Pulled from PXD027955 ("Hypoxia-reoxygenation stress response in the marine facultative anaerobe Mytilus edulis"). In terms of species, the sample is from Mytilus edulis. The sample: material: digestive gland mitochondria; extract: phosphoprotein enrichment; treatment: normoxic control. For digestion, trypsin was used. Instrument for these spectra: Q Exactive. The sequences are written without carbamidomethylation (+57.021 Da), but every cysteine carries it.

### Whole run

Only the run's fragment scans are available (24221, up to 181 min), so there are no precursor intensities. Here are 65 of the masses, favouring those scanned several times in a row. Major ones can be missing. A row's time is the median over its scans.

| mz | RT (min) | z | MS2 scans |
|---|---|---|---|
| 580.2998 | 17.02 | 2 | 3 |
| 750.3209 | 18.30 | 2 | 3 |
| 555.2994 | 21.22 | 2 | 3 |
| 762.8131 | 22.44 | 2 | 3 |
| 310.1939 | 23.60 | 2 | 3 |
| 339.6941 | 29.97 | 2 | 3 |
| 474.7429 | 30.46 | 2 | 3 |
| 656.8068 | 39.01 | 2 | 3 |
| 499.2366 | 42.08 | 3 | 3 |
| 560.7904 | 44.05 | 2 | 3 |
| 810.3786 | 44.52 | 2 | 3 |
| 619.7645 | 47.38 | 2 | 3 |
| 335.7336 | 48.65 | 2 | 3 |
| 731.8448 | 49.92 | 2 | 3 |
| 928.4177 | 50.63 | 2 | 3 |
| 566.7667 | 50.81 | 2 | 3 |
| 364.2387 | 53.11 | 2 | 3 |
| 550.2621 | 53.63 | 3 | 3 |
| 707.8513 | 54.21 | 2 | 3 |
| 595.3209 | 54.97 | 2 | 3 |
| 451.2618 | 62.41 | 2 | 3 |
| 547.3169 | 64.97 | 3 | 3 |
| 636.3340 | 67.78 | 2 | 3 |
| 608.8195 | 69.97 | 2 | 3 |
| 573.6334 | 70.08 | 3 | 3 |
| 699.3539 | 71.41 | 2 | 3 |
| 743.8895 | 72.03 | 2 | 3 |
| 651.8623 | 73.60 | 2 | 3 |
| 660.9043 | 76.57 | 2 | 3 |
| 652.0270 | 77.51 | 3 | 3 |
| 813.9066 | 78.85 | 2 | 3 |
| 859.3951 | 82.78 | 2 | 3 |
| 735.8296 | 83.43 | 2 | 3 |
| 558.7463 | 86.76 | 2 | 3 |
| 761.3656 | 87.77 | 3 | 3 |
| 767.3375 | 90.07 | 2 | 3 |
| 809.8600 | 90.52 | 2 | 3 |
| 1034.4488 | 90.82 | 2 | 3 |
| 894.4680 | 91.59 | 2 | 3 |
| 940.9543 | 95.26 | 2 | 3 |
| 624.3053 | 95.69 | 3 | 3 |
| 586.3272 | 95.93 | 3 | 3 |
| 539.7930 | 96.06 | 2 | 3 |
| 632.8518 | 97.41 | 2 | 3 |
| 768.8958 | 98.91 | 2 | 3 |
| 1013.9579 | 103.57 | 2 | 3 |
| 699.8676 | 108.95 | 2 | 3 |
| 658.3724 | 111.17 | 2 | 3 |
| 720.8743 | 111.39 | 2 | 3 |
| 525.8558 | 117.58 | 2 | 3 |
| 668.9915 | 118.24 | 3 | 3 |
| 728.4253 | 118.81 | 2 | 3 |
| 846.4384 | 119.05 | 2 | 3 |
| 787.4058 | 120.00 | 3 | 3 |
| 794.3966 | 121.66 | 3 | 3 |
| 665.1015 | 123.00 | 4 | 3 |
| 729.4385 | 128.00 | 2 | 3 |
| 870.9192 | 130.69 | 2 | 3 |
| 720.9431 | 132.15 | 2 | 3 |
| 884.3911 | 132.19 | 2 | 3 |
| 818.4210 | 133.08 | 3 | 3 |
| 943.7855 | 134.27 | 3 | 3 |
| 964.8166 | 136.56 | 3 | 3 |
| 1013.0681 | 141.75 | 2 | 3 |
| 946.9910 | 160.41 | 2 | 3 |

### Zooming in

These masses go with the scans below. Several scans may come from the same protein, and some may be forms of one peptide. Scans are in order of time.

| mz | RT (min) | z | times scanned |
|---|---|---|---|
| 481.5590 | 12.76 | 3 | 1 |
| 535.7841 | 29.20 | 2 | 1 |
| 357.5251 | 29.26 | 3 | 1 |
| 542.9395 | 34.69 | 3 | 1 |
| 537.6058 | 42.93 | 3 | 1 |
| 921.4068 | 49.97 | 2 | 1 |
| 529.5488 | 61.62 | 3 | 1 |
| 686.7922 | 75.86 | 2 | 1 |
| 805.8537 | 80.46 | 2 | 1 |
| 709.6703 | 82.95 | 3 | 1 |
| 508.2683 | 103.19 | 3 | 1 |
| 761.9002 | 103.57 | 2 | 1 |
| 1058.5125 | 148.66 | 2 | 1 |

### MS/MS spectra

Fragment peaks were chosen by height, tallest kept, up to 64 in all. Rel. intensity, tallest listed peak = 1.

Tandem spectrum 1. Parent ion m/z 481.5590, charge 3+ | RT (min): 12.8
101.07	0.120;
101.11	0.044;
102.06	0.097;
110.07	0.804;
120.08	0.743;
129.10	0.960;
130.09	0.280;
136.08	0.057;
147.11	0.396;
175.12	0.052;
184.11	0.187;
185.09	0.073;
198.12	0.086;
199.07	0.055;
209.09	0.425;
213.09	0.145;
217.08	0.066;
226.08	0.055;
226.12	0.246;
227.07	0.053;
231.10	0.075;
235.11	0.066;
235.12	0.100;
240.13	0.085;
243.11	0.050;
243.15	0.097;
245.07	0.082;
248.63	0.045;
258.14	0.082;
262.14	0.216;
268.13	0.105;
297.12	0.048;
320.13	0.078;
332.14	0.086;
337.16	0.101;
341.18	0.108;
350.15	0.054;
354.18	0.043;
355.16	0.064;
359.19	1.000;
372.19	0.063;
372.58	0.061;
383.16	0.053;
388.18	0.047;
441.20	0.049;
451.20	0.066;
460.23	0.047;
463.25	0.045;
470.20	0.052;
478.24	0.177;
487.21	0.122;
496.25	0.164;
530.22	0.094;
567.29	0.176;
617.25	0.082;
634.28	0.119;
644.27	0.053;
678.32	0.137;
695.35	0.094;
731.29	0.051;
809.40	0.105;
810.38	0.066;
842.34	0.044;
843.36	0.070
Candidate: NKEDFNQAHPDK
Confidence in the match: confident
Identified fragments: imm. Q = 101.07; imm. K = 101.11; imm. E = 102.06; imm. H = 110.07; imm. F = 120.08; y1-18 = 129.10; y1-17 = 130.09; y1 = 147.11; internal PD-28 = 185.09; internal PD = 213.09; internal ED-28 = 217.08; b2-17 = 226.12; internal ED-18 = 227.07; b4-18(2+) = 235.11; internal HP = 235.12; internal KE-18 = 240.13; internal NQ = 243.11; b2 = 243.15; internal ED = 245.07; y4(2+) = 248.63; internal KE = 258.14; y2 = 262.14; y3-18 = 341.18; internal HPD = 350.15; b3-18 = 354.18; b3-17 = 355.16; y3 = 359.19; b3 = 372.19; internal NQAH = 451.20; b4-17 = 470.20; y4-18 = 478.24; b4 = 487.21; y4 = 496.25; y5 = 567.29; b5-17 = 617.25; b5 = 634.28; y6-17 = 678.32; y6 = 695.35; b6-17 = 731.29; y7 = 809.40

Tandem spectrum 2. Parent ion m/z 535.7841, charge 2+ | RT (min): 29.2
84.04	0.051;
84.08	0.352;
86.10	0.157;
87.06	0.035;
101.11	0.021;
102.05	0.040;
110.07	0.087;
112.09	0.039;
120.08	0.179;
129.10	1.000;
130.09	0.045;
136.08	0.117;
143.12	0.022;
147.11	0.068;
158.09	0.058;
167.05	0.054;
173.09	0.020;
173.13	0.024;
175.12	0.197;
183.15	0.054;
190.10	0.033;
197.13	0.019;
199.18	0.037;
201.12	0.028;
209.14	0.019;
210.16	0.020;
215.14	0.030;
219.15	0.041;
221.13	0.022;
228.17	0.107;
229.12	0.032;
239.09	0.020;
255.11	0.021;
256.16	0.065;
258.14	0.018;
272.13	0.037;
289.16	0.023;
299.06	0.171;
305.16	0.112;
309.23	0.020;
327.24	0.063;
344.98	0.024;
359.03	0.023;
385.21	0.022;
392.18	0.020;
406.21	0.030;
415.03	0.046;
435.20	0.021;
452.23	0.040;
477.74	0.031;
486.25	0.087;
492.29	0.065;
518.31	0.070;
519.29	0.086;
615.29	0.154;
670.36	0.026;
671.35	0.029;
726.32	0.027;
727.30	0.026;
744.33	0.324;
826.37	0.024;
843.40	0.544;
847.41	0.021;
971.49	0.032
Candidate: VKVEYYNR
Confidence in the match: confident
Identified fragments: imm. E-18 = 84.04; imm. K-17 = 84.08; imm. N = 87.06; imm. K = 101.11; imm. E = 102.05; imm. R-17 = 112.09; imm. Y = 136.08; y1-17 = 158.09; y1 = 175.12; b2-18 = 210.16; b2 = 228.17; y2-17 = 272.13; y2 = 289.16; b3-18 = 309.23; b3 = 327.24; internal VEY = 392.18; y3-17 = 435.20; y3 = 452.23; y7-17(2+) = 477.74; y7(2+) = 486.25; y4 = 615.29; y5-18 = 726.32; y5-17 = 727.30; y5 = 744.33; y6-17 = 826.37; y6 = 843.40; y7 = 971.49

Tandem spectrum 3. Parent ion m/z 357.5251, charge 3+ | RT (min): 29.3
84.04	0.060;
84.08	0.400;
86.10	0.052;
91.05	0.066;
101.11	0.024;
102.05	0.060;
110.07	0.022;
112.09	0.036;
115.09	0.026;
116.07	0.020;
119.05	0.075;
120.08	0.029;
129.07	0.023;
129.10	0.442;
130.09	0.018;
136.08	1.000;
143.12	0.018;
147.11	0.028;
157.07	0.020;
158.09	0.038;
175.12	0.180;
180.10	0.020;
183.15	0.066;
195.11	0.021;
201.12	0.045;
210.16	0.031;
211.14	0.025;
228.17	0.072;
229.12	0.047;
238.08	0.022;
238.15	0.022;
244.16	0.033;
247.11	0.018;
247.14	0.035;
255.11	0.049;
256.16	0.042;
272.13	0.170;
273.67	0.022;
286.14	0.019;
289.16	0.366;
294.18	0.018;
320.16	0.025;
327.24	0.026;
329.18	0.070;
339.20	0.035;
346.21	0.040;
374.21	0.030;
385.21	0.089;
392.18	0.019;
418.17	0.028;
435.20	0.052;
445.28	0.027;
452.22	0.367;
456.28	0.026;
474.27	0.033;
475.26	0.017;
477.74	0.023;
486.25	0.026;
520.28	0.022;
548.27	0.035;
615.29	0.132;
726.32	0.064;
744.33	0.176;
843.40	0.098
The same neutral mass as scan 2, in a different charge state and at about the same time. The peaks in common include scan 2's b3, y1, y2, y3, y4, y5, y6 and y7(2+).
Candidate: VKVEYYNR
Confidence in the match: confident
Identified fragments: imm. E-18 = 84.04; imm. K-17 = 84.08; imm. K = 101.11; imm. E = 102.05; imm. R-17 = 112.09; imm. Y = 136.08; y1-17 = 158.09; y1 = 175.12; internal VE-28 = 201.12; b2-18 = 210.16; b2-17 = 211.14; b2 = 228.17; internal VE = 229.12; y2-17 = 272.13; y2 = 289.16; b3 = 327.24; internal VEY = 392.18; y3-17 = 435.20; y3 = 452.22; b4 = 456.28; y7-17(2+) = 477.74; y7(2+) = 486.25; internal KVEY = 520.28; y4 = 615.29; y5-18 = 726.32; y5 = 744.33; y6 = 843.40

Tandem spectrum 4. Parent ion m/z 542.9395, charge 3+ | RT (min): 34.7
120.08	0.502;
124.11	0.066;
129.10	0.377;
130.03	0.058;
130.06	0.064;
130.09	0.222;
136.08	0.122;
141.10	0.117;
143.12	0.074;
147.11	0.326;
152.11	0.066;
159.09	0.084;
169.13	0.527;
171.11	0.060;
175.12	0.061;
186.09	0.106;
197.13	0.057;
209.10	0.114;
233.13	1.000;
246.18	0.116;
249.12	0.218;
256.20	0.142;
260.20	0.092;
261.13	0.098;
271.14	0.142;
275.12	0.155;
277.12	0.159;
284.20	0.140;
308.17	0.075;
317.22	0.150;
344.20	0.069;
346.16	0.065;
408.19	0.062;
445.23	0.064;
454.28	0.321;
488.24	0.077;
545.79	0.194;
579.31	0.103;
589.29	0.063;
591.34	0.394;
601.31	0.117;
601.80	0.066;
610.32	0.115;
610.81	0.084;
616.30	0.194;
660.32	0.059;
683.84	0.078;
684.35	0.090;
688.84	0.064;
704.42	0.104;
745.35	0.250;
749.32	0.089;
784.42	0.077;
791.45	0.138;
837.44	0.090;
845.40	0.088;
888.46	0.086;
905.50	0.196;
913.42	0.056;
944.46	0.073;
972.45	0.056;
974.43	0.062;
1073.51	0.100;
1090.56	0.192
Candidate: M(ox)IFEGQNSIHHAVK
Confidence in the match: confident
Identified fragments: imm. F = 120.08; y1-18 = 129.10; y1-17 = 130.09; internal AV-28 = 143.12; y1 = 147.11; internal AV = 171.11; internal GQ = 186.09; b2-64 = 197.13; internal HA = 209.10; a2 = 233.13; y2 = 246.18; internal FE-28 = 249.12; b2 = 261.13; internal HH = 275.12; internal FE = 277.12; internal HAV = 308.17; y3 = 317.22; y6-17(2+) = 344.20; internal HHA = 346.16; b3 = 408.19; internal HHAV = 445.23; y4 = 454.28; y10(2+) = 545.79; y5 = 591.34; y11-18(2+) = 601.31; y11-17(2+) = 601.80; y11(2+) = 610.32; y12(2+) = 683.84; y12(2+) M+1 = 684.35; y6 = 704.42; y7 = 791.45; y8-17 = 888.46; y8 = 905.50; y10 = 1090.56

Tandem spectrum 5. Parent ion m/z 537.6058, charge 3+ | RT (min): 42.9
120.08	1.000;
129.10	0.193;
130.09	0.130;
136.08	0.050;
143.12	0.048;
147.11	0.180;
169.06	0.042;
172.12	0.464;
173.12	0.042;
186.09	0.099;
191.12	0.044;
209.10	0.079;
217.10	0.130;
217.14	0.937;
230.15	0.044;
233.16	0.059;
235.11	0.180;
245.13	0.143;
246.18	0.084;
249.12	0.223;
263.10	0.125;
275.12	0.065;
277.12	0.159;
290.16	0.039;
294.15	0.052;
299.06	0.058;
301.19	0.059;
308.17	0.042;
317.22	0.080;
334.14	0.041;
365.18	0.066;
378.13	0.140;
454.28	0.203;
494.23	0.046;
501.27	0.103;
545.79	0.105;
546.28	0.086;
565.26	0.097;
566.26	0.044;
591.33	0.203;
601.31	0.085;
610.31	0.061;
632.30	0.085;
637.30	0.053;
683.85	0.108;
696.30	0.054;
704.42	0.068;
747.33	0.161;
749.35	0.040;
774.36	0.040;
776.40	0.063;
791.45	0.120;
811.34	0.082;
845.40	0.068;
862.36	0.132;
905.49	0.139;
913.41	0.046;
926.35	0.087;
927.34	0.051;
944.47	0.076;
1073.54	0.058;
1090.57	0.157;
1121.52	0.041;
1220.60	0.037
Against scan 4, the neutral mass is about 16.00 Da lighter. Shared peaks include scan 4's y5, y6, y7, y8, y10, y10(2+), y11(2+) and y12(2+). Shifted by that mass: scan 4's b2 to 245.13.
Candidate: MIFEGQNSIHHAVK
Confidence in the match: confident
Identified fragments: imm. F = 120.08; y1-18 = 129.10; y1-17 = 130.09; y1 = 147.11; internal GQ = 186.09; internal HA = 209.10; a2 = 217.14; b2 = 245.13; y2 = 246.18; internal FE-28 = 249.12; internal HH = 275.12; internal FE = 277.12; internal HAV = 308.17; y3 = 317.22; internal FEG = 334.14; y4 = 454.28; y10(2+) = 545.79; y5 = 591.33; y11-18(2+) = 601.31; y11(2+) = 610.31; y12(2+) = 683.85; y6 = 704.42; y7 = 791.45; y8 = 905.49; y10-17 = 1073.54; y10 = 1090.57
Likely also present: FDDM(ox)AEAMK [z=2] - b2 = 263.10; b3 = 378.13; y6 = 696.30; y7 = 811.34; y8 = 926.35

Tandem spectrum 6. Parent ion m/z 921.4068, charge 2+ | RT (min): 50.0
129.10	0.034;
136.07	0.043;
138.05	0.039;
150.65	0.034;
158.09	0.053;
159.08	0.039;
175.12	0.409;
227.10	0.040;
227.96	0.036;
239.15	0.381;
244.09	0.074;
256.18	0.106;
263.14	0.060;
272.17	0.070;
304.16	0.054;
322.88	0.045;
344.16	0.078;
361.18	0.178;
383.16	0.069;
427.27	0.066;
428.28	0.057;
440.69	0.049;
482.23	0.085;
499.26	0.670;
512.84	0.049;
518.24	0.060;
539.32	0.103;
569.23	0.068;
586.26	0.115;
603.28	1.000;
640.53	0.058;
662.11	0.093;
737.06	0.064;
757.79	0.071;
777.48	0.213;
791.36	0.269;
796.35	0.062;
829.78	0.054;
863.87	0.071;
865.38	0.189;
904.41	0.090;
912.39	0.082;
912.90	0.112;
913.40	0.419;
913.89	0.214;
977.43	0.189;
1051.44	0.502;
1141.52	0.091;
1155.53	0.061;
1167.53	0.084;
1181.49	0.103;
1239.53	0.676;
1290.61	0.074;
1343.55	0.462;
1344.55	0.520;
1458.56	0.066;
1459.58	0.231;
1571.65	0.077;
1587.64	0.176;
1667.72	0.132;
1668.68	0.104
Candidate: VRQDYEGEFDNQGER
Confidence in the match: confident
Identified fragments: imm. Y = 136.07; y1-17 = 158.09; y1 = 175.12; b2-17 = 239.15; internal QD = 244.09; b2 = 256.18; y2 = 304.16; y3-17 = 344.16; y3 = 361.18; b4-17 = 482.23; b4 = 499.26; y5-17 = 586.26; y5 = 603.28; b6 = 791.36; y7 = 865.38; prec-18(2+) = 912.39; prec-17(2+) = 912.90; b8 = 977.43; y9 = 1051.44; b10 = 1239.53; y11 = 1343.55; y11 M+1 = 1344.55; y12 = 1458.56

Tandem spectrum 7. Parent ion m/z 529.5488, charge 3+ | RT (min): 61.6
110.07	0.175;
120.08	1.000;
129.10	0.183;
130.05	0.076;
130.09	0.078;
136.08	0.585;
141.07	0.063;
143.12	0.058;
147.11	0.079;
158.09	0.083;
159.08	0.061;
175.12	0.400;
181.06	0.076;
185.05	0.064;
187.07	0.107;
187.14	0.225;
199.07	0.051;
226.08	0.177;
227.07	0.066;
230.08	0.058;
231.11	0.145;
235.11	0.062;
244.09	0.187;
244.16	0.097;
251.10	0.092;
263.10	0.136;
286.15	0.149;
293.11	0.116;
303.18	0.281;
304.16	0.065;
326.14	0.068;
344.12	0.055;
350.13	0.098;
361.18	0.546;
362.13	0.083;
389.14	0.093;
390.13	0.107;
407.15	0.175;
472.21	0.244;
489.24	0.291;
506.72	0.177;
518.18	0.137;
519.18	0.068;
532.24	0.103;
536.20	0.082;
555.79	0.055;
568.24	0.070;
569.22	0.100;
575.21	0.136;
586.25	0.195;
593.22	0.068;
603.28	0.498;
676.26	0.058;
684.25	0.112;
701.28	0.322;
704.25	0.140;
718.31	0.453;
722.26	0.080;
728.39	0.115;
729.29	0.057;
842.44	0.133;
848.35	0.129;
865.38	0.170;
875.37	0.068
Against scan 6, the neutral mass is about 255.17 Da lighter. Shared peaks include scan 6's y1, y2, y3, y5 and y7. Shifted by that mass: scan 6's b4 to 244.09 (b2 here), b6 to 536.20 (b4 here), b8 to 722.26 (b6 here).
Candidate: QDYEGEFDNQGER
Confidence in the match: confident
Identified fragments: imm. F = 120.08; imm. Y = 136.08; y1-17 = 158.09; internal EG-28 = 159.08; y1 = 175.12; internal EG = 187.07; b2-18 = 226.08; b2-17 = 227.07; internal DN = 230.08; internal FD-28 = 235.11; b2 = 244.09; internal FD = 263.10; y2-18 = 286.15; internal YE = 293.11; y2 = 304.16; internal YEG = 350.13; y3 = 361.18; b3-18 = 389.14; b3-17 = 390.13; b3 = 407.15; y4-17 = 472.21; y4 = 489.24; b4-18 = 518.18; b4-17 = 519.18; b4 = 536.20; b5-18 = 575.21; y5-17 = 586.25; b5 = 593.22; y5 = 603.28; y6-17 = 701.28; b6-18 = 704.25; y6 = 718.31; b6 = 722.26; y7-17 = 848.35; y7 = 865.38

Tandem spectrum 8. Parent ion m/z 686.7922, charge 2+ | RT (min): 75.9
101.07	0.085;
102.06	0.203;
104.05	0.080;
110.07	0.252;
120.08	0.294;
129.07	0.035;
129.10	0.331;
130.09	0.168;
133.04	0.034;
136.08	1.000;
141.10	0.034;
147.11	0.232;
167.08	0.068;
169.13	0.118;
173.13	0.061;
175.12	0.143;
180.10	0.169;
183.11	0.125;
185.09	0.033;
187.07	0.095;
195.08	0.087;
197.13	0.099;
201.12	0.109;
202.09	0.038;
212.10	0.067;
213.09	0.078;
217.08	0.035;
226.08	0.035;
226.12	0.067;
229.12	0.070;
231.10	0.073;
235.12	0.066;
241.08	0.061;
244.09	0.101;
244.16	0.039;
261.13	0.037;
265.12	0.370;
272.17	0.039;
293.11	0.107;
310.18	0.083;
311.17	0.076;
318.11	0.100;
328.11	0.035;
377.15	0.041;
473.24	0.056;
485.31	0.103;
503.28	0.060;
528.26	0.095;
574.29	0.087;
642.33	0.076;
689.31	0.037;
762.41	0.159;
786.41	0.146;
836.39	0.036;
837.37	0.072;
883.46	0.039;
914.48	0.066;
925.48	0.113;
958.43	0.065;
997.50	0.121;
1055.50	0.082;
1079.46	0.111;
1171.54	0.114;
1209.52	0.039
Candidate: YENEFDTYYK with an M+1 precursor
Confidence in the match: confident
Identified fragments: imm. E = 102.06; imm. F = 120.08; y1-18 = 129.10; y1-17 = 130.09; imm. Y = 136.08; y1 = 147.11; a2 = 265.12; b2 = 293.11; y2 = 310.18; y3 = 473.24; y4 = 574.29; y5 = 689.31; y6 = 836.39; y8 = 1079.46

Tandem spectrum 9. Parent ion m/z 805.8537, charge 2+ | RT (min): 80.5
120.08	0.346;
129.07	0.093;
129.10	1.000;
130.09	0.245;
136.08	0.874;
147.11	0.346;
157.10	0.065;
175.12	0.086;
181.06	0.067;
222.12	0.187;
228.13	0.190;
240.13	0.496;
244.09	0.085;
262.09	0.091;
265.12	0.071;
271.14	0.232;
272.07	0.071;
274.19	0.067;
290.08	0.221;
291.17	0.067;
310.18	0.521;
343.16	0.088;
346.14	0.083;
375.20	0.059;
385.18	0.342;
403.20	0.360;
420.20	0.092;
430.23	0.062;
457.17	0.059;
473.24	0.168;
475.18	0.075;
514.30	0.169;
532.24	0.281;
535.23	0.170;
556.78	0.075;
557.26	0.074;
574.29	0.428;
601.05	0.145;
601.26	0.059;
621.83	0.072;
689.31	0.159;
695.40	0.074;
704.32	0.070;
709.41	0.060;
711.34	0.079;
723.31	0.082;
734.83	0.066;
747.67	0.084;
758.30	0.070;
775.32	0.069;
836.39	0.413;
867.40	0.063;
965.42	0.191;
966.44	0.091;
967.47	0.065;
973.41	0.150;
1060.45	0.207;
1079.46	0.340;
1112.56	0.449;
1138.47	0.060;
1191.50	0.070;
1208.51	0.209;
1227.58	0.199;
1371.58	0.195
Candidate: (pyro)-QKYENEFDTYYK
Confidence in the match: confident
Identified fragments: imm. F = 120.08; y1-18 = 129.10; y1-17 = 130.09; imm. Y = 136.08; y1 = 147.11; b2-18 = 222.12; b2 = 240.13; internal EN = 244.09; internal TY = 265.12; y2 = 310.18; a3 = 375.20; b3-18 = 385.18; b3 = 403.20; y3 = 473.24; b4 = 532.24; y4-17 = 557.26; y4 = 574.29; y5 = 689.31; b6-17 = 758.30; b6 = 775.32; y6 = 836.39; y7 = 965.42; y8 = 1079.46; b9 = 1138.47; y9-17 = 1191.50; y9 = 1208.51; y10 = 1371.58

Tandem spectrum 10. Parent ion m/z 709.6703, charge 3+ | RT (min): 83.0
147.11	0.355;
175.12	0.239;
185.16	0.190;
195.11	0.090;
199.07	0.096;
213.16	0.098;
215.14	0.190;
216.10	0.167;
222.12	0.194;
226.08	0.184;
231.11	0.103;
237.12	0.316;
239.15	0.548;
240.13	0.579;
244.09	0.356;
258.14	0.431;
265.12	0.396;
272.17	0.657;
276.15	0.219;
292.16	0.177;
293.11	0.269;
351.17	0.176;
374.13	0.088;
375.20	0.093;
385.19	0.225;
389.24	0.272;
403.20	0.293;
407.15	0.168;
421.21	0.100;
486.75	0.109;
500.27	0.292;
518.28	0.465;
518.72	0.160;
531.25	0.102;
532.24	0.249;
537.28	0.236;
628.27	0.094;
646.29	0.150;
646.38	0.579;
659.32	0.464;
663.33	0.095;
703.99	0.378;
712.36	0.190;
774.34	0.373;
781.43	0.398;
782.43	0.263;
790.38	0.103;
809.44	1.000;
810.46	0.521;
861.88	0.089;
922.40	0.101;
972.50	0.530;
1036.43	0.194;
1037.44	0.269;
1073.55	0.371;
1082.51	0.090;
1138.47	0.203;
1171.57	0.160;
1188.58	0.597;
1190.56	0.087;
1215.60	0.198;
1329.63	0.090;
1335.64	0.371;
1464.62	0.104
Candidate: QKYENEFDTYYKELEK
Confidence in the match: confident
Identified fragments: y1 = 147.11; internal EN-28 = 216.10; internal EN-18 = 226.08; internal TY-28 = 237.12; b2-18 = 239.15; b2-17 = 240.13; internal EN = 244.09; y2-18 = 258.14; internal TY = 265.12; y2 = 276.15; internal KY = 292.16; internal YE = 293.11; y3 = 389.24; b3-17 = 403.20; internal YEN = 407.15; y7(2+) = 486.75; y4-18 = 500.27; y4 = 518.28; b8-18(2+) = 518.72; b4-18 = 531.25; b4-17 = 532.24; y8(2+) = 537.28; b5-17 = 646.29; y5 = 646.38; y10-18(2+) = 659.32; prec-17(3+) = 703.99; b6-18 = 774.34; y6 = 809.44; y7 = 972.50; b8-18 = 1036.43; y8 = 1073.55; b9-17 = 1138.47; y9 = 1188.58; y10 = 1335.64

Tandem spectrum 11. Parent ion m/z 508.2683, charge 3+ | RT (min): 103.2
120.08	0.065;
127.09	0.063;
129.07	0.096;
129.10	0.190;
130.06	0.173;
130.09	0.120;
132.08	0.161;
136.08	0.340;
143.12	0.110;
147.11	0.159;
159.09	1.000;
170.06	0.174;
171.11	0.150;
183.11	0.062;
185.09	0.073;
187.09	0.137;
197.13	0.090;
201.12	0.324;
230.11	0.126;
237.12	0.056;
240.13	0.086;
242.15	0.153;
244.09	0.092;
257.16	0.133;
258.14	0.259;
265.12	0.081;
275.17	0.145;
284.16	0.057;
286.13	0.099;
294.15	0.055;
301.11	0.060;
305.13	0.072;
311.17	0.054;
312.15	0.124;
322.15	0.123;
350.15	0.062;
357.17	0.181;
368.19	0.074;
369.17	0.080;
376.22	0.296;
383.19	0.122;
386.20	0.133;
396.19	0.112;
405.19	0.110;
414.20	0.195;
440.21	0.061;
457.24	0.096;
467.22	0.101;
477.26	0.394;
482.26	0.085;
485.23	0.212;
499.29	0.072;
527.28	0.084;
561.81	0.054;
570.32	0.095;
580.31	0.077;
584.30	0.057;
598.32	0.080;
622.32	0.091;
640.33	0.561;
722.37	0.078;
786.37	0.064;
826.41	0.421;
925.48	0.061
Candidate: IGADGLAVWYTTQK
Confidence in the match: confident
Identified fragments: internal GA = 129.07; y1-18 = 129.10; y1-17 = 130.09; imm. Y = 136.08; a2 = 143.12; y1 = 147.11; imm. W = 159.09; b2 = 171.11; internal TQ = 230.11; internal YT-28 = 237.12; b3 = 242.15; internal GAD = 244.09; y2-18 = 257.16; y2-17 = 258.14; internal YT = 265.12; y2 = 275.17; internal GADG = 301.11; y5-17(2+) = 312.15; internal WY-28 = 322.15; internal WY = 350.15; b4 = 357.17; y3 = 376.22; a5 = 386.20; b5-18 = 396.19; y6-17(2+) = 405.19; b5 = 414.20; y4 = 477.26; a6 = 499.29; b6 = 527.28; a7 = 570.32; b7-18 = 580.31; b7 = 598.32; y5-18 = 622.32; y5 = 640.33; y6 = 826.41; y7 = 925.48

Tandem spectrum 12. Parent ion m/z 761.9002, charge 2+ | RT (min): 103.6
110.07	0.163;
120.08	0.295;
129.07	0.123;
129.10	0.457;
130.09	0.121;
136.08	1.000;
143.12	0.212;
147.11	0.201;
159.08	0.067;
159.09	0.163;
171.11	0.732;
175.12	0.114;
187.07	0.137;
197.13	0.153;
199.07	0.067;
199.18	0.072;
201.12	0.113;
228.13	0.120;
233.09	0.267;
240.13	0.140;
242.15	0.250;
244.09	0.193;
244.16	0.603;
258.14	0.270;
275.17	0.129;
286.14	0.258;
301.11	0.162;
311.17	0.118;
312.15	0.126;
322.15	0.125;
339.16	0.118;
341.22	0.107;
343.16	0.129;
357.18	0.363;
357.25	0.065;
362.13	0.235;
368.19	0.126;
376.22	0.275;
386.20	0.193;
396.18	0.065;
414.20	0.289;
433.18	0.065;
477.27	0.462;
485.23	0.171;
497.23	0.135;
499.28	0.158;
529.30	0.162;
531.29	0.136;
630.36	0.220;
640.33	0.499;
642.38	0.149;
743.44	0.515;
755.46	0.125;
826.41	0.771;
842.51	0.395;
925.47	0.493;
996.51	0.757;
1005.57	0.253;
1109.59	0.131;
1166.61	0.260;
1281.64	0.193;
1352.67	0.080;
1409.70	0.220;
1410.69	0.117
The same neutral mass as scan 11, at another charge and at about the same time. The peaks in common include that scan's b5, y1, y2, y3, y4, y5, y6 and y7.
Candidate: IGADGLAVWYTTQK
Confidence in the match: confident
Identified fragments: internal GA = 129.07; y1-18 = 129.10; y1-17 = 130.09; imm. Y = 136.08; a2 = 143.12; y1 = 147.11; internal AD-28 = 159.08; imm. W = 159.09; b2 = 171.11; internal AD = 187.07; b3 = 242.15; internal GAD = 244.09; y2-17 = 258.14; y2 = 275.17; internal DGL = 286.14; internal GADG = 301.11; b4-18 = 339.16; internal GLAV = 341.22; b4 = 357.18; y3 = 376.22; a5 = 386.20; b5-18 = 396.18; b5 = 414.20; y4 = 477.27; y5 = 640.33; y6 = 826.41; y7 = 925.47; y8 = 996.51; y9 = 1109.59; y10 = 1166.61; y11 = 1281.64; y12 = 1352.67; y13 = 1409.70

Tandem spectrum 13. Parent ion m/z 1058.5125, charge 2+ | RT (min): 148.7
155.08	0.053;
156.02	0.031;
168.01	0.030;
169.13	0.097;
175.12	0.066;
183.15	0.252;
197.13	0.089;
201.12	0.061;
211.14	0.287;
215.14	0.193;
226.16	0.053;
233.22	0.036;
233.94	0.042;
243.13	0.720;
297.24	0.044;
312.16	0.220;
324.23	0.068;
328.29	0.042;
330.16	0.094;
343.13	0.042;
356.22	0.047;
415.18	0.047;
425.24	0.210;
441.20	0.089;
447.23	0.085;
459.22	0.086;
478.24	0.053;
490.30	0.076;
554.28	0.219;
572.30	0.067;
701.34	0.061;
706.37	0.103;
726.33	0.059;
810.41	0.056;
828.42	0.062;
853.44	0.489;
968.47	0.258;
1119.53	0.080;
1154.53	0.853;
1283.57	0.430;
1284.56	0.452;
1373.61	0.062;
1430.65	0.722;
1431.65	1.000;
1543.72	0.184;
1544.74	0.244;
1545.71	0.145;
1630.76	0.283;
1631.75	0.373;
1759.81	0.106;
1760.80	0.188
Candidate: no peptide assigned
Part of the spectrum fits: IEIESLFEGEDFSETLTR [z=2] - y1 = 175.12; b2 = 243.13; b3 = 356.22; y4 = 490.30; b5 = 572.30; y7 = 853.44; y8 = 968.47; y10 = 1154.53; y11 = 1283.57; y12 = 1430.65; y13 = 1543.72; y14 = 1630.76; y15 = 1759.81

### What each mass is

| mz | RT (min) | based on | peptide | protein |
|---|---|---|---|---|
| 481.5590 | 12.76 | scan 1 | NKEDFNQAHPDK | LMAN1 (A0A8S3U7N4) |
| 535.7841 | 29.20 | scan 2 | VKVEYYNR | LMAN1 (A0A8S3U7N4) |
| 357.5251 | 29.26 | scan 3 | VKVEYYNR | LMAN1 (A0A8S3U7N4) |
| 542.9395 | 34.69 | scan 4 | M(ox)IFEGQNSIHHAVK | LMAN1 (A0A8S3U7N4) |
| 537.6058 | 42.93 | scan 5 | MIFEGQNSIHHAVK | LMAN1 (A0A8S3U7N4) |
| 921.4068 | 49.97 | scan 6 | VRQDYEGEFDNQGER | LMAN1 (A0A8S3U7N4) |
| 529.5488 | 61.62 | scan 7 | QDYEGEFDNQGER | LMAN1 (A0A8S3U7N4) |
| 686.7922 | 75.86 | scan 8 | YENEFDTYYK with an M+1 precursor | LMAN1 (A0A8S3U7N4) |
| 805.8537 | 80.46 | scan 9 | (pyro)-QKYENEFDTYYK | LMAN1 (A0A8S3U7N4) |
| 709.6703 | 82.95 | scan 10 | QKYENEFDTYYKELEK | LMAN1 (A0A8S3U7N4) |
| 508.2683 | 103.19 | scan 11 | IGADGLAVWYTTQK | LMAN1 (A0A8S3U7N4) |
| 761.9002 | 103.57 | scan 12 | IGADGLAVWYTTQK | LMAN1 (A0A8S3U7N4) |
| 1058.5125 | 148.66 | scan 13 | unlabelled | - |

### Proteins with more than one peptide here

- Scans 1, 2, 3, 4, 5, 6, 7, 8, 9, 10, 11 and 12: 9 peptides of LMAN1 (MEDL_54043, A0A8S3U7N4). These scans cover residues 96-109, 181-188, 263-305 and 309-322 of its 474 residues.